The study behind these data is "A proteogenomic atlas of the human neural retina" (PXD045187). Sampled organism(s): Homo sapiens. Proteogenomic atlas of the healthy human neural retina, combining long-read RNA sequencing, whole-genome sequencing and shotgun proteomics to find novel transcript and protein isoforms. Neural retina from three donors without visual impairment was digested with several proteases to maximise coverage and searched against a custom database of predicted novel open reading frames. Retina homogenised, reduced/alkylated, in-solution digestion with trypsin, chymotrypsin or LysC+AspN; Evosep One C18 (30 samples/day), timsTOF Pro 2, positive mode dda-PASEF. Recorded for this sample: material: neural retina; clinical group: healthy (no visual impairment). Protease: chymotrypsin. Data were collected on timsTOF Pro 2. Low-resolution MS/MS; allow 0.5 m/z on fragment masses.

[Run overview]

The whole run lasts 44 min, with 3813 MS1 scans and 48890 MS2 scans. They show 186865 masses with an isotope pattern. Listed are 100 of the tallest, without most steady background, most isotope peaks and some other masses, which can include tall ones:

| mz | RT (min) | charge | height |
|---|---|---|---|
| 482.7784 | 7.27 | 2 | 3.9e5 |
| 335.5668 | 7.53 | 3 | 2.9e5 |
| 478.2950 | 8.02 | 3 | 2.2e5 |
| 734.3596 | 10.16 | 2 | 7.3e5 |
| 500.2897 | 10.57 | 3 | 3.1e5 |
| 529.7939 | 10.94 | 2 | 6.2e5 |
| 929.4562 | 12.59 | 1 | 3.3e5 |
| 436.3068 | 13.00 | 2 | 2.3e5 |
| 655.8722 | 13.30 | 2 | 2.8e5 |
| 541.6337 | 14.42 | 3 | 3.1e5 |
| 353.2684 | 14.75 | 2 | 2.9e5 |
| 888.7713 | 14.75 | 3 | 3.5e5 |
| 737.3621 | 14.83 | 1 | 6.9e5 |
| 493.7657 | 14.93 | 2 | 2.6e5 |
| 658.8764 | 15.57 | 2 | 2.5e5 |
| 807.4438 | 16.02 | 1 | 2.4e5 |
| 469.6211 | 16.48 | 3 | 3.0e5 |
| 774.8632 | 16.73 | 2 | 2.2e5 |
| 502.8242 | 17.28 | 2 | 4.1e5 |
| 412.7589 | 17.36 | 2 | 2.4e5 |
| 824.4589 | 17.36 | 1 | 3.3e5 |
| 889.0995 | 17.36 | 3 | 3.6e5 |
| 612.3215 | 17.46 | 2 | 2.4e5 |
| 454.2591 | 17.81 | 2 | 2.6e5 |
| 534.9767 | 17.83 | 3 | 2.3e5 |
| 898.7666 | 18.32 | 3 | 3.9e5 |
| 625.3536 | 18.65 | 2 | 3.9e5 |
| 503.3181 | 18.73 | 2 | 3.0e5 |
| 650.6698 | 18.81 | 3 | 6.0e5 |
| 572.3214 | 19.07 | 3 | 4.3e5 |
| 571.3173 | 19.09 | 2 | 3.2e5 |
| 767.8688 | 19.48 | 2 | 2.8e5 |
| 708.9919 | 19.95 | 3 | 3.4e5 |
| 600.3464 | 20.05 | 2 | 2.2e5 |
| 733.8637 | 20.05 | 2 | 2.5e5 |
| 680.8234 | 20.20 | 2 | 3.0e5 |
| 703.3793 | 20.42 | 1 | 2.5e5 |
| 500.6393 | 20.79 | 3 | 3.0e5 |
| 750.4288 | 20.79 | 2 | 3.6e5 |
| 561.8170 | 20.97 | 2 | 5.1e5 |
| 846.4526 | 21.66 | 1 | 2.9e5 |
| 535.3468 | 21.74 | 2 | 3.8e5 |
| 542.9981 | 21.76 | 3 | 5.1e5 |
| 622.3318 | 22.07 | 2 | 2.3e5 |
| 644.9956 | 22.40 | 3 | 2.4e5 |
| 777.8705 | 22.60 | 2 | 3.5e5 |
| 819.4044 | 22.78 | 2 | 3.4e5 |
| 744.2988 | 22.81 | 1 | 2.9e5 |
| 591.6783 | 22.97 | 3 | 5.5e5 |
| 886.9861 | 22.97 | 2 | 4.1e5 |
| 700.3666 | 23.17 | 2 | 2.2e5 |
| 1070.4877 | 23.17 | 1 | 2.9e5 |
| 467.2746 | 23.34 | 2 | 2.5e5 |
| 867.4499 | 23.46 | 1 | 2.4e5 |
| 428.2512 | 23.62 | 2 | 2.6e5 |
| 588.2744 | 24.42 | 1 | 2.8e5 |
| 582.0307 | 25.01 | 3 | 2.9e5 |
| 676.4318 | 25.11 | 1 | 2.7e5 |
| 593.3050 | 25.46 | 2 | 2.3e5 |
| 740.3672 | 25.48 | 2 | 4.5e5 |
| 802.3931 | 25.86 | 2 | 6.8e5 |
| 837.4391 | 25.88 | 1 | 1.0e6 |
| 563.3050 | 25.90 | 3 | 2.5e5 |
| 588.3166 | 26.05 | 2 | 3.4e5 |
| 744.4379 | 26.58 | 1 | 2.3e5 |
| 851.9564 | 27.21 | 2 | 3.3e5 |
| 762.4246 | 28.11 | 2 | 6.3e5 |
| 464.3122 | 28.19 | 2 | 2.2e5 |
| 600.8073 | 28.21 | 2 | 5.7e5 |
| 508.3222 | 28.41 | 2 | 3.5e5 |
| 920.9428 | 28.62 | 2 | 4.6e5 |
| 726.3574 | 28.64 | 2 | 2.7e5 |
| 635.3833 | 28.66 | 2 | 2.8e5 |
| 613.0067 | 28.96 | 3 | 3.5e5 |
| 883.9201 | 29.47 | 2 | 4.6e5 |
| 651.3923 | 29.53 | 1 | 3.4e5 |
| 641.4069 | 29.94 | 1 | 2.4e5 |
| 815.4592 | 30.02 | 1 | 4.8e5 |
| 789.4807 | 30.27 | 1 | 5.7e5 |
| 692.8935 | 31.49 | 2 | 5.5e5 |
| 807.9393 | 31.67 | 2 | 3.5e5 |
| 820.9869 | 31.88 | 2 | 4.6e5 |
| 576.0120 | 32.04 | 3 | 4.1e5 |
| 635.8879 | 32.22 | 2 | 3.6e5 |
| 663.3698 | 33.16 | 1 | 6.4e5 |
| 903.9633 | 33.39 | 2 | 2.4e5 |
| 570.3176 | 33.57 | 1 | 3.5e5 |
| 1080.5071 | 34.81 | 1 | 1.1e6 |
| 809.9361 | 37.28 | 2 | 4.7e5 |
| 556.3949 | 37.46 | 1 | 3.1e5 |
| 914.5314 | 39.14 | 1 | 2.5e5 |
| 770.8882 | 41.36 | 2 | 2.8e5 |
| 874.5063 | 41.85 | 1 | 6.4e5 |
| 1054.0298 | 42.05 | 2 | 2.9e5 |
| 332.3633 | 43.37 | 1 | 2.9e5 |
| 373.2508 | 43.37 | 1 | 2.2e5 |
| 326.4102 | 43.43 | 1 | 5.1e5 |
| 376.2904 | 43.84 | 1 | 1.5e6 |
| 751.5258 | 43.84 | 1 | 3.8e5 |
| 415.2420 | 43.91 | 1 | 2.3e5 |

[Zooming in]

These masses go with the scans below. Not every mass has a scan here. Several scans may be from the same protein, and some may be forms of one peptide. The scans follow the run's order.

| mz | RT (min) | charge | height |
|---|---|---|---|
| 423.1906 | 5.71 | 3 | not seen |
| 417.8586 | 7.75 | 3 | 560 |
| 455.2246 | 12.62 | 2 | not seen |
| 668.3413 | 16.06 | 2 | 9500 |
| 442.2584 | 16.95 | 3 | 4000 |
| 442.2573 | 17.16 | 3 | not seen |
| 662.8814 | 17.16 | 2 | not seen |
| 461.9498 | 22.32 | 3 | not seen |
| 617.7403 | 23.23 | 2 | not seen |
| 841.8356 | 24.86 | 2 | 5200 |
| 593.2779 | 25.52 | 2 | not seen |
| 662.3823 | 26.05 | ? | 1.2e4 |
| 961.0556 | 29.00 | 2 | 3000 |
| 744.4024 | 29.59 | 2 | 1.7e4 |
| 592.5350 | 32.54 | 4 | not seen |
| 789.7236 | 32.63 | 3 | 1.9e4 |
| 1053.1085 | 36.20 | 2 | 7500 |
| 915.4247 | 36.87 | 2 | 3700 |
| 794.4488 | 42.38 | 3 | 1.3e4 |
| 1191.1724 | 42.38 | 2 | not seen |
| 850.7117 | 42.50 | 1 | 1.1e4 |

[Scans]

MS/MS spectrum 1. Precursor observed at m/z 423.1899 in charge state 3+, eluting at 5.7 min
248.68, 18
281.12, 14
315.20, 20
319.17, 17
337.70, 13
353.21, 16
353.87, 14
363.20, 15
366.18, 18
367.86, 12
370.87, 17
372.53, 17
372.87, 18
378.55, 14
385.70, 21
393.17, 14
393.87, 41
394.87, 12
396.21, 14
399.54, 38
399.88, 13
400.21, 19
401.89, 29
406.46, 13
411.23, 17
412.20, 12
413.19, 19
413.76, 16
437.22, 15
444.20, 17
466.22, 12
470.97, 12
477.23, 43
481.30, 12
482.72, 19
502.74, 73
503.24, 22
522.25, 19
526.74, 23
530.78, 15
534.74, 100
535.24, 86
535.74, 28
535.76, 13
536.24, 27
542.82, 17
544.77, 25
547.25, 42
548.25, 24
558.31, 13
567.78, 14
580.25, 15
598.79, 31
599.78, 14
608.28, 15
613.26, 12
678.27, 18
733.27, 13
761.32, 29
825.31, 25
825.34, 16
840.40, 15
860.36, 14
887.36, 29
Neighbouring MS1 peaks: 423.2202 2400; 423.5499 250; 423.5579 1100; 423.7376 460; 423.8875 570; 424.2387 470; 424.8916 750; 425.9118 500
Matched peaks: 315.20: b3; 319.17: y2; 399.54: y10+++; 413.19: y7++; 477.23: y8++; 534.74: y9++; 547.25: y5; 598.79: y10++; 678.27: y6; 825.31: y7
Likeliest peptide: AKDKM(ox)MNGGHY
P(correct): 75%
Could also be: AKDKMM(ox)NGGHY 25%
Localization is not certain.
Protein: Parkinson disease protein 7 (PARK7, Q99497)

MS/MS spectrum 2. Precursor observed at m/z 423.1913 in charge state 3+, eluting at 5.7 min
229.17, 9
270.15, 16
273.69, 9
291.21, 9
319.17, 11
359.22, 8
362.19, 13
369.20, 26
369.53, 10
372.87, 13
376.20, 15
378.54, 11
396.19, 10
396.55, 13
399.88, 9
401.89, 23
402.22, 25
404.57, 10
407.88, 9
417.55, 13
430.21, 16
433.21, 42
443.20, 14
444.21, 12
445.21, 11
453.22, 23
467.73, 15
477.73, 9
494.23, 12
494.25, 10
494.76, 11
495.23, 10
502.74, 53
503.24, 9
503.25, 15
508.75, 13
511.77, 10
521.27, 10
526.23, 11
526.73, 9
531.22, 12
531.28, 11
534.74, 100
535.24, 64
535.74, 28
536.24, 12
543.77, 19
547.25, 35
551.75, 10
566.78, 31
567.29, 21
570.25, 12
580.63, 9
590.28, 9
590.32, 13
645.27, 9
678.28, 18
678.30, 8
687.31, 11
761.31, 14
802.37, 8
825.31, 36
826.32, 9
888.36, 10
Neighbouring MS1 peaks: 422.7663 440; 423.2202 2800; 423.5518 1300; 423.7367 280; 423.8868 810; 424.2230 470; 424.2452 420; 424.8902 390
Matched peaks: 319.17: y2; 376.20: y3; 433.21: y4; 443.20: b4; 534.74: y9++; 543.77: b10++; 547.25: y5; 590.32: b5; 678.28: y6; 825.31: y7; 826.32: y7 13C
Likeliest peptide: AKDKM(ox)MNGGHY
P(correct): 90%
Could also be: AKDKMM(ox)NGGHY 5%
Localization is not certain.
Protein: Parkinson disease protein 7 (PARK7, Q99497)

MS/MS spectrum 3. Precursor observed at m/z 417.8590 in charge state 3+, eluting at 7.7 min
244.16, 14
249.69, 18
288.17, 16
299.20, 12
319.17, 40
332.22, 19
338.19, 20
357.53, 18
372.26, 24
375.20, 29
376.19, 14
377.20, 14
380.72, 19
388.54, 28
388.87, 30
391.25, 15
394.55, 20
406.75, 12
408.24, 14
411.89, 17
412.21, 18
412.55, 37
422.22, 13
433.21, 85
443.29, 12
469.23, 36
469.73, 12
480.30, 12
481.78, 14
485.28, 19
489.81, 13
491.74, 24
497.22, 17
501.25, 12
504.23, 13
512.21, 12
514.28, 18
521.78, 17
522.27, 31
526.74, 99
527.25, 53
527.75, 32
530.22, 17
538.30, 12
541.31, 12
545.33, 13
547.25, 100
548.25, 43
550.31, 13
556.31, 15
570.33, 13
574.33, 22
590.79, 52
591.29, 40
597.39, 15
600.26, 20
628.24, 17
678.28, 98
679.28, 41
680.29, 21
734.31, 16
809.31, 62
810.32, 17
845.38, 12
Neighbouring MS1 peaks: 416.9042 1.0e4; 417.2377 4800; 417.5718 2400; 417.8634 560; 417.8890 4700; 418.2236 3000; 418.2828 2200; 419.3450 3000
Compared with scan 2, this peptide measures about 16.00 Da lighter. The peaks in common include that scan's b4, y2, y3, y4, y5 and y6. Moved by the same mass, divided by the ion's charge: scan 2's b5 to 574.33, y7 to 809.31, y9++ to 526.74.
Matched peaks: 319.17: y2; 376.19: y3; 412.21: precursor-H2O+++; 433.21: y4; 443.29: b4; 469.23: y8++; 526.74: y9++; 547.25: y5; 548.25: y5 13C; 556.31: b5-H2O; 574.33: b5; 590.79: y10++; 678.28: y6; 679.28: y6 13C; 809.31: y7; 810.32: y7 13C
Likeliest peptide: AKDKMMNGGHY
P(correct): 99%
Protein: Parkinson disease protein 7 (PARK7, Q99497)

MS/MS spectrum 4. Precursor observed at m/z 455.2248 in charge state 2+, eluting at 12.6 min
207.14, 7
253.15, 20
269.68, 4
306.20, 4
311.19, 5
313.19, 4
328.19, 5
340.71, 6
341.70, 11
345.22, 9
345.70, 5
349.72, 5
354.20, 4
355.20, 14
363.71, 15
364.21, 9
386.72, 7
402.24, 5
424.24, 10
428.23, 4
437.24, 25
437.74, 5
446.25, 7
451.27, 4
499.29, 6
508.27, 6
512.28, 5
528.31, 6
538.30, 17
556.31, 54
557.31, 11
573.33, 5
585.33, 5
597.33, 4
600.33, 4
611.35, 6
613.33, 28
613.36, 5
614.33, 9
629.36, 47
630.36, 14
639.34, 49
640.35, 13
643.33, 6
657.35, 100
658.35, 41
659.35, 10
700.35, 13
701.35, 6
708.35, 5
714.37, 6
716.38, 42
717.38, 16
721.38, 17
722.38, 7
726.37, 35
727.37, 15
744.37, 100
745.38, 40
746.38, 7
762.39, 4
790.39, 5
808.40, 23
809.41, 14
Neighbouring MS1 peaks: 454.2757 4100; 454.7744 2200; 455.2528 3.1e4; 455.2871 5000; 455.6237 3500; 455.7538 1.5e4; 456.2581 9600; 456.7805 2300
Matched peaks: 253.15: y2; 328.19: b3-NH3; 345.22: b3; 354.20: y3; 402.24: b4; 446.25: precursor-H2O++; 499.29: b5; 508.27: y5; 528.31: a6; 538.30: b6-H2O; 556.31: b6; 557.31: b6 13C; 639.34: b7-H2O; 657.35: b7; 658.35: b7 13C; 721.38: y7; 722.38: y7 13C; 726.37: b8-H2O; 744.37: b8; 745.38: b8 13C; 790.39: y8-H2O; 808.40: y8; 809.41: y8 13C
Likeliest peptide: TSRGPGTSF
P(correct): 99%
Protein: Parkinson disease protein 7 (PARK7, Q99497)

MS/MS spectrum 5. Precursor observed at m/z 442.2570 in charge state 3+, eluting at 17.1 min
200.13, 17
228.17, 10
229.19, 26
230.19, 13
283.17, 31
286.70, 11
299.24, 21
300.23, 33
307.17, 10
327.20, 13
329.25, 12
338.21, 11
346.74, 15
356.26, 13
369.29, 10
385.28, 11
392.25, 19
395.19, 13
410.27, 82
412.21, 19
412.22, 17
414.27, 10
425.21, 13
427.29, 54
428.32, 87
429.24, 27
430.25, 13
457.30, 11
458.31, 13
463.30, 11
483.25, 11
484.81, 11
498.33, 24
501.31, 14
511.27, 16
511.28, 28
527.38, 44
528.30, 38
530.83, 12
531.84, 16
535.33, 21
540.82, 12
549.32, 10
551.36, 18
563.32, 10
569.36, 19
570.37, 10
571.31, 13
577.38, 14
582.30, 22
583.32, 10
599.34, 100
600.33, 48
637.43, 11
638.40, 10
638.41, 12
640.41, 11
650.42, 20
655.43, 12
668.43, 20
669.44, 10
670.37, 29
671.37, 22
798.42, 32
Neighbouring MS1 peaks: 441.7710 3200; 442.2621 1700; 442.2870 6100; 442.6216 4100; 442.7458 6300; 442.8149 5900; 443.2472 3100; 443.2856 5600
Matched peaks: 229.19: y2; 283.17: b3-NH3 or y3-NH3; 300.23: y3 or b3; 410.27: y4-H2O; 412.21: b4-NH3; 428.32: y4; 511.28: b5-NH3; 527.38: y5; 577.38: y11++; 599.34: b6; 600.33: b6 13C; 655.43: y6; 670.37: b7; 798.42: b8
Likeliest peptide: NGKEVAAQVKAPL
P(correct): 99%
Protein: Parkinson disease protein 7 (PARK7, Q99497)

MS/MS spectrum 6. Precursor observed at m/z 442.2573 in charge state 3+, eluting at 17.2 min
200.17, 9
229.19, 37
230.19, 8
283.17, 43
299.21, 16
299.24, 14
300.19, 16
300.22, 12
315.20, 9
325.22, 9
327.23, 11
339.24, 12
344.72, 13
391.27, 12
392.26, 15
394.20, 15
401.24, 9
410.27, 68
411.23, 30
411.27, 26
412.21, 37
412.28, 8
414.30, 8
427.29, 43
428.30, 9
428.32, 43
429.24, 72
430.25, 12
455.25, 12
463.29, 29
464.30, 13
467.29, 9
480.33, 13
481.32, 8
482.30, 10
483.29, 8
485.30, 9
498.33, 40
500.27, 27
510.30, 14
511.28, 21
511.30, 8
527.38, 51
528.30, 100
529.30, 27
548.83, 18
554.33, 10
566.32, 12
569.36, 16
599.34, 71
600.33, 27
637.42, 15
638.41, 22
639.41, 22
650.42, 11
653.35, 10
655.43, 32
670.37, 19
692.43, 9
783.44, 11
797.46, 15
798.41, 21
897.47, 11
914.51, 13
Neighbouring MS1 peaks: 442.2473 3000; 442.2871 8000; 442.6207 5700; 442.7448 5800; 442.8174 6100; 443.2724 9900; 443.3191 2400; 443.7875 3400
Same precursor as scan 5 and at about the same time. The peaks in common include that scan's b6, b7, b8, y2, y4, y5 and y6.
Matched peaks: 229.19: y2; 283.17: b3-NH3 or y3-NH3; 401.24: a4; 410.27: y4-H2O; 412.21: b4-NH3; 428.32: y4; 429.24: b4; 430.25: b4 13C; 500.27: a5; 510.30: b5-H2O or y5-NH3; 511.28: b5-NH3; 527.38: y5; 528.30: b5; 529.30: b5 13C; 548.83: b11++; 599.34: b6; 600.33: b6 13C; 655.43: y6; 670.37: b7; 797.46: y8; 798.41: b8; 897.47: b9
Likeliest peptide: NGKEVAAQVKAPL
P(correct): 99%
Protein: Parkinson disease protein 7 (PARK7, Q99497)

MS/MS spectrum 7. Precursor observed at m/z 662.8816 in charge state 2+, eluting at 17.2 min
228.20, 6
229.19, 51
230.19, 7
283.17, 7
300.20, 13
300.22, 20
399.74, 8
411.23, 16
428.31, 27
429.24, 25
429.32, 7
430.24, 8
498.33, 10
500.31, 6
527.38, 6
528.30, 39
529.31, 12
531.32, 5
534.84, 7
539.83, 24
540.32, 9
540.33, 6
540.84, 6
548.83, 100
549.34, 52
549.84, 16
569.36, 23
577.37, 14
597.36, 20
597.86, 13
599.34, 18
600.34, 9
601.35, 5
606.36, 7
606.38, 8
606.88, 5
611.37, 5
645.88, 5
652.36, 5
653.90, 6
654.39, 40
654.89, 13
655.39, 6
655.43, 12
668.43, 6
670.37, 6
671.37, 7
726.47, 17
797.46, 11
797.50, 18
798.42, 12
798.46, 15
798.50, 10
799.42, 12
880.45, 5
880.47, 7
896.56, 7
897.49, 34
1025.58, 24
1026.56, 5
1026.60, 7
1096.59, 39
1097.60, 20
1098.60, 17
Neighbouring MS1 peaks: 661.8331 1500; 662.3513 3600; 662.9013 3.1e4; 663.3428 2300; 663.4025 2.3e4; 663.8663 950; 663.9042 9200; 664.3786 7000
The same neutral mass as scan 5, at another charge and at about the same time. Recurring here: that scan's b6, b7, b8, y2, y4, y5, y6 and y11++.
Matched peaks: 229.19: y2; 283.17: b3-NH3; 300.20: b3 or y3; 399.74: b8++ or y8++; 411.23: b4-H2O or y4-NH3; 428.31: y4; 429.24: b4; 500.31: a5; 527.38: y5; 528.30: b5; 529.31: b5 13C; 548.83: b11++; 577.37: y11++; 599.34: b6; 600.34: b6 13C; 652.36: b7-H2O; 653.90: precursor-H2O++; 655.43: y6; 670.37: b7; 726.47: y7; 797.50: y8; 798.46: b8; 880.47: b9-NH3; 896.56: y9; 897.49: b9; 1025.58: y10 or b10; 1096.59: b11; 1097.60: b11 13C
Likeliest peptide: NGKEVAAQVKAPL
P(correct): 99%
Protein: Parkinson disease protein 7 (PARK7, Q99497)

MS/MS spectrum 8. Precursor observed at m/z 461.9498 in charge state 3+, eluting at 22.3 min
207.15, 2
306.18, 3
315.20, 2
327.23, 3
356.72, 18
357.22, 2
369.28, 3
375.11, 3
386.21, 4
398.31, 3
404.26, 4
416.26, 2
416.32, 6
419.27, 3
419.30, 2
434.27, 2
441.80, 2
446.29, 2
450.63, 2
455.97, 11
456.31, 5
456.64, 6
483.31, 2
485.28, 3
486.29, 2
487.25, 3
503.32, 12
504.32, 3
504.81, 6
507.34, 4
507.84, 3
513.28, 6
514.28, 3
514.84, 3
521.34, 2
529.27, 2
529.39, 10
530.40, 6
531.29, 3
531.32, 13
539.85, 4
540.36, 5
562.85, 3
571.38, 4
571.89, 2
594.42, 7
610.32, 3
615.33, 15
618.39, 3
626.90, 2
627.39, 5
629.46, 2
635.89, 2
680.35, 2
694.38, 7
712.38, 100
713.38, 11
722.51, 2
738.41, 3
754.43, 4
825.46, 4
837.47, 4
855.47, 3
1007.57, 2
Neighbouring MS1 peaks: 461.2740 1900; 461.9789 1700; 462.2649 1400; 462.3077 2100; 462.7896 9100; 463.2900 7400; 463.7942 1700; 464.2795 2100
Matched peaks: 416.32: y4; 455.97: precursor-H2O+++; 503.32: a4; 507.34: y9++; 529.39: y5; 531.32: b4; 571.38: y10++; 855.47: b7
Likeliest peptide: ELKC(cam)PKVIGVKL
P(correct): 99%
Protein: Aconitate hydratase, mitochondrial (ACO2, Q99798)

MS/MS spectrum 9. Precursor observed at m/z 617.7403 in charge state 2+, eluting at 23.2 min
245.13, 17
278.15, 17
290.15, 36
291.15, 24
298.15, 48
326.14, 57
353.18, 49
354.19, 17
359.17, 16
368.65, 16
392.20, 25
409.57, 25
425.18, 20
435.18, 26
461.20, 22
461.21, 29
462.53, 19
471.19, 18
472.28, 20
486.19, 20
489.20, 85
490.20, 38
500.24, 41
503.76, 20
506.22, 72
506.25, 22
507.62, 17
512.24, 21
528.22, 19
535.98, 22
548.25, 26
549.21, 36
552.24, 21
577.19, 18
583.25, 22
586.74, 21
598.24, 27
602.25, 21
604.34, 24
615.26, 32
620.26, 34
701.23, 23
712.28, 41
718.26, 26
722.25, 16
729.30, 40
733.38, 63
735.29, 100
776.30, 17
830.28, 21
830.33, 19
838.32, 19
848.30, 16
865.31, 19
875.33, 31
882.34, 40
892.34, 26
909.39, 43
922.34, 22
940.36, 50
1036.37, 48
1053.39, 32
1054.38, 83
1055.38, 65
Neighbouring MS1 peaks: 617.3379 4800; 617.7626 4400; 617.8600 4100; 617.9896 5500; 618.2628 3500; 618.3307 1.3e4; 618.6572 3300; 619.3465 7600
Matched peaks: 278.15: y2-H2O; 326.14: b5-NH3; 353.18: y3; 354.19: y3 13C; 489.20: b6-NH3; 490.20: b6-NH3 13C; 500.24: y4; 506.22: b6; 598.24: y5-NH3; 602.25: b7-H2O; 615.26: y5; 620.26: b7; 718.26: b8-NH3; 729.30: y6; 735.29: b8; 865.31: b9-NH3; 882.34: b9; 892.34: y7; 922.34: b10-NH3; 1053.39: b11
Likeliest peptide: GGGGNYNDFGNY
P(correct): 99%
Protein: Heterogeneous nuclear ribonucleoprotein A3 (HNRNPA3, P51991)

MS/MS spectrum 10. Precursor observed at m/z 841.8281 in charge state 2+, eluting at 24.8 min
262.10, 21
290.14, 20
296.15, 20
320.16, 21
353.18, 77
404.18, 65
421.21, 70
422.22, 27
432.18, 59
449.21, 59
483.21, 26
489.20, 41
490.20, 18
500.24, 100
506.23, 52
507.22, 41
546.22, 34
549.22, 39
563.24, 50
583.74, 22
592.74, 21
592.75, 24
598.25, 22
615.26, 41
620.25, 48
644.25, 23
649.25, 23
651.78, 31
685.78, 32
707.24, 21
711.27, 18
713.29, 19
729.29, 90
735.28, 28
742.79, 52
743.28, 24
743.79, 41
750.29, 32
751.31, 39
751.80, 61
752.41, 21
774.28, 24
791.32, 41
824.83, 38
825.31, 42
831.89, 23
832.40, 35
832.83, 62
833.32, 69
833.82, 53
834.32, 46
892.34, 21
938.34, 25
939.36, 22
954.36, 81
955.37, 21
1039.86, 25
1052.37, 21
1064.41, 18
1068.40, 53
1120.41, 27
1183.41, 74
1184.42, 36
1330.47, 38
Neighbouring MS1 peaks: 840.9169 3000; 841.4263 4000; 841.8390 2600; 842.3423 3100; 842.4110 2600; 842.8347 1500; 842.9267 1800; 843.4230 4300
Relative to scan 9, this peptide measures about 448.18 Da heavier. Shared peaks include scan 9's y3, y4, y5, y6 and y7. Moved by the same mass: scan 9's b6 to 954.36 (b11 here), b7 to 1068.40 (b12 here), b8 to 1183.41 (b13 here), b9 to 1330.47 (b14 here).
Matched peaks: 296.15: y2; 353.18: y3; 421.21: a5; 432.18: b5-NH3; 449.21: b5; 483.21: y4-NH3; 489.20: b6-NH3; 500.24: y4; 506.23: b6; 546.22: b7-NH3; 563.24: b7; 598.25: y5-NH3; 615.26: y5; 620.25: b8; 649.25: a9; 711.27: y6-H2O; 729.29: y6; 774.28: b10-NH3; 791.32: b10; 832.83: precursor-H2O++; 892.34: y7; 954.36: b11; 955.37: b11 13C; 1068.40: b12; 1120.41: y10; 1183.41: b13; 1184.42: b13 13C; 1330.47: b14
Likeliest peptide: GGGNYGGGGNYNDFGNY
P(correct): 99%
Protein: Heterogeneous nuclear ribonucleoprotein A3 (HNRNPA3, P51991)

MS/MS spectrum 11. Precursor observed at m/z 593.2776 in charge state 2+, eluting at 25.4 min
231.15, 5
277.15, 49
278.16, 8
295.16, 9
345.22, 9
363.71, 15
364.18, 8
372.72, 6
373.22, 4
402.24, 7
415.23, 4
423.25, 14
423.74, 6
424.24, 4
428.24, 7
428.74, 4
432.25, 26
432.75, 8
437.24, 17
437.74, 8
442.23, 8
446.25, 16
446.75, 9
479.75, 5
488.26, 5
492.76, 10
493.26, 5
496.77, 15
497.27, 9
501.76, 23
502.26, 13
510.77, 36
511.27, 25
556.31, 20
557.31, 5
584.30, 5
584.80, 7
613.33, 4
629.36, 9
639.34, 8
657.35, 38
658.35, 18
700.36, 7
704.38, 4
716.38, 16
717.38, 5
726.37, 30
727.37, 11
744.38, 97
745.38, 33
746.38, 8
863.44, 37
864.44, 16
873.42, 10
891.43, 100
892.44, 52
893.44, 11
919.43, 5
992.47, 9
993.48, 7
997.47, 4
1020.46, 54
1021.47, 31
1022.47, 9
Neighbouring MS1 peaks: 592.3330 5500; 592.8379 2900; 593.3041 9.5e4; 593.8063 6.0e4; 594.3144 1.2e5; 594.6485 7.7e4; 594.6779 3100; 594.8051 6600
Relative to scan 4, this peptide measures about 276.11 Da heavier. Recurring here: that scan's b3, b4, b6, b7 and b8. Shifted by that mass: that scan's y7 to 997.47 (y9 here).
Matched peaks: 277.15: y2-H2O; 295.16: y2; 345.22: b3; 402.24: b4; 442.23: y3; 446.25: b9++; 510.77: b10++; 511.27: y4-H2O; 556.31: b6; 557.31: b6 13C; 584.30: precursor-H2O++; 629.36: a7; 639.34: b7-H2O; 657.35: b7; 658.35: b7 13C; 716.38: a8; 726.37: b8-H2O; 744.38: b8; 745.38: b8 13C; 873.42: b9-H2O; 891.43: b9; 892.44: b9 13C; 992.47: a10; 997.47: y9; 1020.46: b10; 1021.47: b10 13C
Likeliest peptide: TSRGPGTSFEF
P(correct): 99%
Protein: Parkinson disease protein 7 (PARK7, Q99497)

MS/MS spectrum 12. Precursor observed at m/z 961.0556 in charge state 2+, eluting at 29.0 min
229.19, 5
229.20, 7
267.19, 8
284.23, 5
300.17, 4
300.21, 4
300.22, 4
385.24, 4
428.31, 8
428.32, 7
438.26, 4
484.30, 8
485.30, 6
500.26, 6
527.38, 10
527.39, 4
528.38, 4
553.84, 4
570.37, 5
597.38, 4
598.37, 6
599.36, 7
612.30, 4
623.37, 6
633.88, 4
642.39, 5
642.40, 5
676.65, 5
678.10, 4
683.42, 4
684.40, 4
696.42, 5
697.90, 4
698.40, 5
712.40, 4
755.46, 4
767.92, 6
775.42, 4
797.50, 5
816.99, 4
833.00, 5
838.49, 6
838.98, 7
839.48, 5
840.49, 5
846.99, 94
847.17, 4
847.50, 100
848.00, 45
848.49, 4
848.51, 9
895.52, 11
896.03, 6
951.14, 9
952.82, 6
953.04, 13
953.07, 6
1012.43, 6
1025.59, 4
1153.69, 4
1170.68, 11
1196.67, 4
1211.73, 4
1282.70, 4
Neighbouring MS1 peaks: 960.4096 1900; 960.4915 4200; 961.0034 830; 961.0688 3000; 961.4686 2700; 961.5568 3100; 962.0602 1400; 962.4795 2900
Compared with scan 6, this peptide measures about 596.35 Da heavier. Shared peaks include scan 6's y2, y4, y5 and y8. Moved by the same mass, divided by the ion's charge: scan 6's b11++ to 846.99 (b17++ here).
Matched peaks: 229.20: y2; 284.23: b3; 300.21: y3; 385.24: a4; 428.31: y4; 484.30: b5; 527.38: y5; 597.38: b6; 683.42: a7; 797.50: y8; 846.99: b17++; 895.52: b18++; 953.04: precursor-NH3++; 1153.69: y11
Likeliest peptide: AIVEALNGKEVAAQVKAPL
P(correct): 99%
Protein: Parkinson disease protein 7 (PARK7, Q99497)

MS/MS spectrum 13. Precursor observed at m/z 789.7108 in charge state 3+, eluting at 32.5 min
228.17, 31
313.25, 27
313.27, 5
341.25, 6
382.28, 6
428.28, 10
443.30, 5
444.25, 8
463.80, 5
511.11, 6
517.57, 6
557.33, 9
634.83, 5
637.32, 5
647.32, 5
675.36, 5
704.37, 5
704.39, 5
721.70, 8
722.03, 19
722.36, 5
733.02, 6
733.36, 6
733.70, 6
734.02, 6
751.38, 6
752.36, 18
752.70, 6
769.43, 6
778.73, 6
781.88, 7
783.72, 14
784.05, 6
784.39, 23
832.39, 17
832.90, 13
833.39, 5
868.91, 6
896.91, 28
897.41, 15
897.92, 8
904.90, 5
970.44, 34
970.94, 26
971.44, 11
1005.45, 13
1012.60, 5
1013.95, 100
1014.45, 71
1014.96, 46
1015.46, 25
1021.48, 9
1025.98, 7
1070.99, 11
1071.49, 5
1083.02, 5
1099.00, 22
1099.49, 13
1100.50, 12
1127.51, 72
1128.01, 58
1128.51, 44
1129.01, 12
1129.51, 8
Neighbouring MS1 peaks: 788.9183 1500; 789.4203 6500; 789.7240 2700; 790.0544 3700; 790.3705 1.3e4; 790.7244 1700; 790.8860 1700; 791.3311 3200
Matched peaks: 228.17: b3; 313.25: a4; 341.25: b4; 428.28: b5; 444.25: y3-H2O; 557.33: b6-H2O; 704.37: b7; 722.03: b19+++; 752.36: y19+++; 781.88: y12++; 783.72: precursor-H2O+++; 832.39: y13++; 896.91: y14++; 970.44: y15++; 1005.45: y16-NH3++ or y16-H2O++; 1013.95: y16++; 1021.48: b10; 1070.99: y17++; 1099.00: y18++; 1127.51: y19++
Likeliest peptide: IGGLSFETTDDSLREHFEKW
P(correct): 90%
Protein: Heterogeneous nuclear ribonucleoprotein A3 (HNRNPA3, P51991)

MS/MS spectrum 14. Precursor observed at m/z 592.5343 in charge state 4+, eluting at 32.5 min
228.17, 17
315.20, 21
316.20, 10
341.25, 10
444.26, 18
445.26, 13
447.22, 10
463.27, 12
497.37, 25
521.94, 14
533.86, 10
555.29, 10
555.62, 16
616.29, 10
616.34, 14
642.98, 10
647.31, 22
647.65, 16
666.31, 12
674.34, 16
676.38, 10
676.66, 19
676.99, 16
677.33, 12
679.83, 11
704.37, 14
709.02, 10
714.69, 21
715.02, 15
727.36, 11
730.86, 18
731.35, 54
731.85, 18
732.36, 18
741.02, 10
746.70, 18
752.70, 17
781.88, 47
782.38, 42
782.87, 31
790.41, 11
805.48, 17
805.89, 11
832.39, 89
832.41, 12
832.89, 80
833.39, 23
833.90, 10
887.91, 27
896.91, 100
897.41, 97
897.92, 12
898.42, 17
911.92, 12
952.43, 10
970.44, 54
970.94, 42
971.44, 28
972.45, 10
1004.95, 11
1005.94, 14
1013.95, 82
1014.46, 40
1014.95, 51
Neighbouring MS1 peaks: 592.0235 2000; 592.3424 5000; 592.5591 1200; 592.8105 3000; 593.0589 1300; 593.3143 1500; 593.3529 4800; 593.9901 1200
Same neutral mass as scan 13, at another charge and at about the same time. The peaks in common include that scan's b3, b4, b7, y12++, y13++, y14++, y15++ and y16++.
Matched peaks: 228.17: b3; 315.20: y2-H2O; 341.25: b4; 676.38: a7 or y16+++; 704.37: b7; 731.35: y11++; 781.88: y12++; 805.48: b8; 832.39: y13++; 896.91: y14++; 970.44: y15++; 1013.95: y16++
Likeliest peptide: IGGLSFETTDDSLREHFEKW
P(correct): 90%
Protein: Heterogeneous nuclear ribonucleoprotein A3 (HNRNPA3, P51991)

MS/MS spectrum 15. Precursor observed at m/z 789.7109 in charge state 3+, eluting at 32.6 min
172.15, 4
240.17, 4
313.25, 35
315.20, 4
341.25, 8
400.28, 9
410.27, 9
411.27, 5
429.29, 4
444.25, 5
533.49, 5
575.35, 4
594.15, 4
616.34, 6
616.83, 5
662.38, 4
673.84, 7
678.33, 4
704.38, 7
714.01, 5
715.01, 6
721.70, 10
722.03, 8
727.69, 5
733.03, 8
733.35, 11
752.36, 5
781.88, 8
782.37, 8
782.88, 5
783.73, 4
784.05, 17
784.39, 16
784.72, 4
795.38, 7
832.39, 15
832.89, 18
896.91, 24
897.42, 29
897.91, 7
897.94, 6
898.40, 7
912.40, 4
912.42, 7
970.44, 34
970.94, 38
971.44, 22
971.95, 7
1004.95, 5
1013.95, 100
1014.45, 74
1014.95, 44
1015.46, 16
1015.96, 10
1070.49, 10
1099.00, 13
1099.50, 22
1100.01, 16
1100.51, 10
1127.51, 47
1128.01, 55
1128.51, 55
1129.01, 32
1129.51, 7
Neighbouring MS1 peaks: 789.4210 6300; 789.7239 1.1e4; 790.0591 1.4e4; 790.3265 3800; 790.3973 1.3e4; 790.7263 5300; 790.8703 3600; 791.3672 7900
The same precursor as scan 13 and at about the same time. Shared peaks include scan 13's b4, b7, b19+++, y12++, y13++, y14++, y16++ and y17++.
Matched peaks: 313.25: a4; 315.20: y2-H2O; 341.25: b4; 400.28: a5; 410.27: b5-H2O; 444.25: y3-H2O; 575.35: b6; 616.34: y9++; 673.84: y10++; 704.38: b7; 721.70: b19+++; 733.35: y18+++; 781.88: y12++; 784.05: precursor-H2O+++; 832.39: y13++; 896.91: y14++; 970.94: y15++; 1013.95: y16++; 1070.49: y17++; 1099.50: y18++; 1128.01: y19++
Likeliest peptide: IGGLSFETTDDSLREHFEKW
P(correct): 99%
Protein: Heterogeneous nuclear ribonucleoprotein A3 (HNRNPA3, P51991)

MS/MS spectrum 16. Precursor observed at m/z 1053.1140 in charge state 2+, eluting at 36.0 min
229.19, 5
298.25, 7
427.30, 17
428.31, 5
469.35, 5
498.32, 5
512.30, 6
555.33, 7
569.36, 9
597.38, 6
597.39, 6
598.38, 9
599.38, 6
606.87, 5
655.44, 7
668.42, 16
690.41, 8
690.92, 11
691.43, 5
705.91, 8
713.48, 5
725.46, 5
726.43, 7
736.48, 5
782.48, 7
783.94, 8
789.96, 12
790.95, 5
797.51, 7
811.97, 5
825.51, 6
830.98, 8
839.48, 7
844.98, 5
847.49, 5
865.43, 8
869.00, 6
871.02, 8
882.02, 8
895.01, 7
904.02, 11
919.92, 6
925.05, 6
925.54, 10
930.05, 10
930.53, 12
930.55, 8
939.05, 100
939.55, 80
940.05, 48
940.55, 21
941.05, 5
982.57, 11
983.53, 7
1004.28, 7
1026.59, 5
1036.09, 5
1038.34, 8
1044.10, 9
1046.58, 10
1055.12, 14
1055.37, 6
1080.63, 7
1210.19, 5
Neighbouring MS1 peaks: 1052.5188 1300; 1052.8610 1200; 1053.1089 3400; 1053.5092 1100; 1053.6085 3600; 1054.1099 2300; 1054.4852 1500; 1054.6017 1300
Relative to scan 12, this peptide measures about 184.12 Da heavier. The peaks in common include that scan's y2 and y8. Shifted by that mass, divided by the ion's charge: scan 12's b5 to 668.42 (b7 here), b17++ to 939.05 (b19++ here).
Matched peaks: 229.19: y2; 569.36: a6; 597.39: b6; 655.44: y6; 668.42: b7; 690.41: b14++; 726.43: y7; 789.96: b16++; 797.51: y8; 869.00: y17++; 925.54: y18++; 939.05: b19++; 1044.10: precursor-H2O++; 1080.63: b11
Likeliest peptide: ALAIVEALNGKEVAAQVKAPL
P(correct): 98%
Protein: Parkinson disease protein 7 (PARK7, Q99497)

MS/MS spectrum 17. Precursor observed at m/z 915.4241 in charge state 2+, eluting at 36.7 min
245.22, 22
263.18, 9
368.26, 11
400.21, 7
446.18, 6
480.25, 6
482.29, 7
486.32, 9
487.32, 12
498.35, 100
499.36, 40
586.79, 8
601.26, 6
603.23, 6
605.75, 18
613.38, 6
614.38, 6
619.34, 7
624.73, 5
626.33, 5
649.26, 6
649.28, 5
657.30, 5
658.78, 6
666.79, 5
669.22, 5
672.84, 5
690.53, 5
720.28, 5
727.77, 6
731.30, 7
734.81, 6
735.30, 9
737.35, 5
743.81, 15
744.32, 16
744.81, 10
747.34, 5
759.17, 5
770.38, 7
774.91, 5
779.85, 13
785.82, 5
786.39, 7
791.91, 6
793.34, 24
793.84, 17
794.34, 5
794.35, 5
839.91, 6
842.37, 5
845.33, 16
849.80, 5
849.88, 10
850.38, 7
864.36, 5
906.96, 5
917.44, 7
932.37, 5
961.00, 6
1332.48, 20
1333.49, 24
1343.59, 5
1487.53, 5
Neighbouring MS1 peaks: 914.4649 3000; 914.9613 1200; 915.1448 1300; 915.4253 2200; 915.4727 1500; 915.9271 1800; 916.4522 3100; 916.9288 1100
Matched peaks: 245.22: y2; 400.21: b4; 480.25: y5-H2O; 498.35: y5; 499.36: y5 13C; 613.38: y6; 731.30: b7; 845.33: b8; 932.37: b9; 1332.48: b13
Likeliest peptide: EAAQTDDNSGDLDPGVLL
P(correct): 90%
Protein: Protein 4.1 (EPB41, P11171)

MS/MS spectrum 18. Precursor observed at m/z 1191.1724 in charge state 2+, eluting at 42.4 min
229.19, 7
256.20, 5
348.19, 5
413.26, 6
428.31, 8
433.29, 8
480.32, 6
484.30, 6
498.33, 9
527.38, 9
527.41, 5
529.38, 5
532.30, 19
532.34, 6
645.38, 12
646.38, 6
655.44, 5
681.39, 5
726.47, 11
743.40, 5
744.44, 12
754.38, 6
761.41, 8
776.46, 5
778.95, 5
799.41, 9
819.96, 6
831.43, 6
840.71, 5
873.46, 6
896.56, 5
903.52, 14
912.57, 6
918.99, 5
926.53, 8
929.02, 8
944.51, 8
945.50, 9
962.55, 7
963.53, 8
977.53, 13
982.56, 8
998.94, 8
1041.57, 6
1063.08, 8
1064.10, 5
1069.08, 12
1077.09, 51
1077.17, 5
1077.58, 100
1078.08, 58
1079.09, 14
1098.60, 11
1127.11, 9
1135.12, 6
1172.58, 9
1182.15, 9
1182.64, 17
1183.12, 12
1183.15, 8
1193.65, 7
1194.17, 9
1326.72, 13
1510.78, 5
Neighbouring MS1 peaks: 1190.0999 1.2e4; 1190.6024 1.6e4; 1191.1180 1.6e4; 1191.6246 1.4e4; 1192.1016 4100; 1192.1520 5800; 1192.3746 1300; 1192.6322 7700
Against scan 16, this peptide measures about 276.12 Da heavier. Recurring here: scan 16's y2 and y6. Shifted by that mass, divided by the ion's charge: that scan's b6 to 873.46 (b8 here), b7 to 944.51 (b9 here), b19++ to 1077.58 (b21++ here).
Matched peaks: 229.19: y2; 348.19: b3; 428.31: y4; 433.29: a4; 527.38: y5; 532.30: b5; 645.38: b6; 646.38: b6 13C; 655.44: y6; 726.47: y7 or b7-H2O; 744.44: b7; 873.46: b8; 896.56: y9; 926.53: b9-H2O; 944.51: b9; 977.53: b19++; 1077.58: b21++; 1127.11: y22++; 1182.15: precursor-H2O++; 1183.12: precursor-NH3++; 1193.65: y12-NH3
Likeliest peptide: EFALAIVEALNGKEVAAQVKAPL
P(correct): 99%
Protein: Parkinson disease protein 7 (PARK7, Q99497)

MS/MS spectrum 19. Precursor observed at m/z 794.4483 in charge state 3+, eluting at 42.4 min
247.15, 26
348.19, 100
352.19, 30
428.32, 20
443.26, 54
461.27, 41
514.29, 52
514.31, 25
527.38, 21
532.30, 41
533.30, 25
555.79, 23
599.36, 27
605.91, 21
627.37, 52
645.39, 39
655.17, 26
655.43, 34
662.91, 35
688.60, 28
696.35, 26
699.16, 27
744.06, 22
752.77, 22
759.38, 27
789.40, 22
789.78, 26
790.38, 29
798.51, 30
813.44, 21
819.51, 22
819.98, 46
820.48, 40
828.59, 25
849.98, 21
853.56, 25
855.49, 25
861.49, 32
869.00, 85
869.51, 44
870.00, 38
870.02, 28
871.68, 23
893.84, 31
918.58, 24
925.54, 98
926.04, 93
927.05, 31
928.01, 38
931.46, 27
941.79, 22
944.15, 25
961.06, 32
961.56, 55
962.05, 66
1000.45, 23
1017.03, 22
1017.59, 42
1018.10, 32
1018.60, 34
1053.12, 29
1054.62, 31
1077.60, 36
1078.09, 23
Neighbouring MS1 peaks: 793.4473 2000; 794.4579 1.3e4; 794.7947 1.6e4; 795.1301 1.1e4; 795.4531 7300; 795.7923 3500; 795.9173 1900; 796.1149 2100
The same neutral mass as scan 18, in a different charge state and at about the same time. Recurring here: that scan's b3, b5, b6, b21++, y4, y5 and y6.
Matched peaks: 348.19: b3; 428.32: y4; 443.26: b4-H2O; 461.27: b4; 514.29: b5-H2O; 527.38: y5; 532.30: b5; 605.91: y12++ or b12-H2O++; 627.37: b6-H2O; 645.39: b6; 655.43: y6; 662.91: y13++; 819.51: y16++ or b16-H2O++; 828.59: b16++; 869.00: y17++; 925.54: y18++; 928.01: b18++; 961.56: y19++; 1017.59: y20++; 1053.12: y21++; 1077.60: b21++
Likeliest peptide: EFALAIVEALNGKEVAAQVKAPL
P(correct): 99%
Protein: Parkinson disease protein 7 (PARK7, Q99497)

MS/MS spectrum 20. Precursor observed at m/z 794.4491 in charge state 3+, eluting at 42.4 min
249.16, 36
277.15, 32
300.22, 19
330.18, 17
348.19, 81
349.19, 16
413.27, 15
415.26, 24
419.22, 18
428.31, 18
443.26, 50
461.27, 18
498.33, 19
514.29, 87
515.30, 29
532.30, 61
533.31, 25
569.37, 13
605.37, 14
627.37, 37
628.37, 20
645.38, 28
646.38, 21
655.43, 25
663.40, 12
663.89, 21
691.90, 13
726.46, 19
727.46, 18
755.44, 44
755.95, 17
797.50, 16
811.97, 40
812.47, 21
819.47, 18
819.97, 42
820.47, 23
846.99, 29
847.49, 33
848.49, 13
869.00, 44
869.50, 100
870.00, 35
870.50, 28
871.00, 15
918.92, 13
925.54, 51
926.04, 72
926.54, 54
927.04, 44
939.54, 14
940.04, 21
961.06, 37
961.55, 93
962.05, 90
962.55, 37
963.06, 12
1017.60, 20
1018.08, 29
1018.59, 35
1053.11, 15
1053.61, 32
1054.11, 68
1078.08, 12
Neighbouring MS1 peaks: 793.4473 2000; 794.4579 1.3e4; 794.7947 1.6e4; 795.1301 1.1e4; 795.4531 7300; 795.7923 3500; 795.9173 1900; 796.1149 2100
Same precursor as scan 19 and at about the same time. The peaks in common include scan 19's b6, y4, y6, y17++, y18++, y19++, y20++ and y21++.
Matched peaks: 249.16: a2; 277.15: b2; 300.22: y3; 330.18: b3-H2O; 348.19: b3; 428.31: y4; 443.26: b4-H2O; 461.27: b4; 514.29: b5-H2O; 515.30: b5-H2O 13C; 532.30: b5; 533.31: b5 13C; 627.37: b6-H2O; 628.37: b6-H2O 13C; 645.38: b6; 655.43: y6; 726.46: y7; 755.44: y15++; 797.50: y8; 819.47: y16++ or b16-H2O++; 869.00: y17++; 926.04: y18++; 926.54: b9-H2O; 961.55: y19++; 1018.08: y20++; 1053.61: y21++
Likeliest peptide: EFALAIVEALNGKEVAAQVKAPL
P(correct): 99%
Protein: Parkinson disease protein 7 (PARK7, Q99497)

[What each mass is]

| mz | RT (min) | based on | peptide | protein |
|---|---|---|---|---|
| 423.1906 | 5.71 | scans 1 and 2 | AKDKM(ox)MNGGHY (site uncertain) | PARK7 |
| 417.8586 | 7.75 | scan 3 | AKDKMMNGGHY | PARK7 |
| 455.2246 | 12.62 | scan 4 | TSRGPGTSF | PARK7 |
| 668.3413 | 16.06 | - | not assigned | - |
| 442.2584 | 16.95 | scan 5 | NGKEVAAQVKAPL | PARK7 |
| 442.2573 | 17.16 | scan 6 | NGKEVAAQVKAPL | PARK7 |
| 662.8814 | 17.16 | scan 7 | NGKEVAAQVKAPL | PARK7 |
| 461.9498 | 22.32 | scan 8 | ELKC(cam)PKVIGVKL | ACO2 |
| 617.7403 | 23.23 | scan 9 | GGGGNYNDFGNY | HNRNPA3 |
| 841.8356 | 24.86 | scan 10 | GGGNYGGGGNYNDFGNY | HNRNPA3 |
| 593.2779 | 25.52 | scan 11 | TSRGPGTSFEF | PARK7 |
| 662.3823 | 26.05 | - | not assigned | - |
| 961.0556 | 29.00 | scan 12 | AIVEALNGKEVAAQVKAPL | PARK7 |
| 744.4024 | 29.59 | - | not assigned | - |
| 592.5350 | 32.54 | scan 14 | IGGLSFETTDDSLREHFEKW | HNRNPA3 |
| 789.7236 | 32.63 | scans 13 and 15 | IGGLSFETTDDSLREHFEKW | HNRNPA3 |
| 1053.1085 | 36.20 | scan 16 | ALAIVEALNGKEVAAQVKAPL | PARK7 |
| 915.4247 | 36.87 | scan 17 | EAAQTDDNSGDLDPGVLL | EPB41 |
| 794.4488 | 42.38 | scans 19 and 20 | EFALAIVEALNGKEVAAQVKAPL | PARK7 |
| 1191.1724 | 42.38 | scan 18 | EFALAIVEALNGKEVAAQVKAPL | PARK7 |
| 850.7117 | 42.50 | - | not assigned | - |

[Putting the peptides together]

- Scans 1, 2, 3, 4, 5, 6, 7, 11, 12, 16, 18, 19 and 20: 7 peptides of Parkinson disease protein 7 (PARK7, Q99497). These scans cover residues 129-139 and 154-185 of its 189 residues.
- Scans 9, 10, 13, 14 and 15: 3 peptides of Heterogeneous nuclear ribonucleoprotein A3 (HNRNPA3, P51991). These scans cover residues 39-58 and 319-335 of its 378 residues.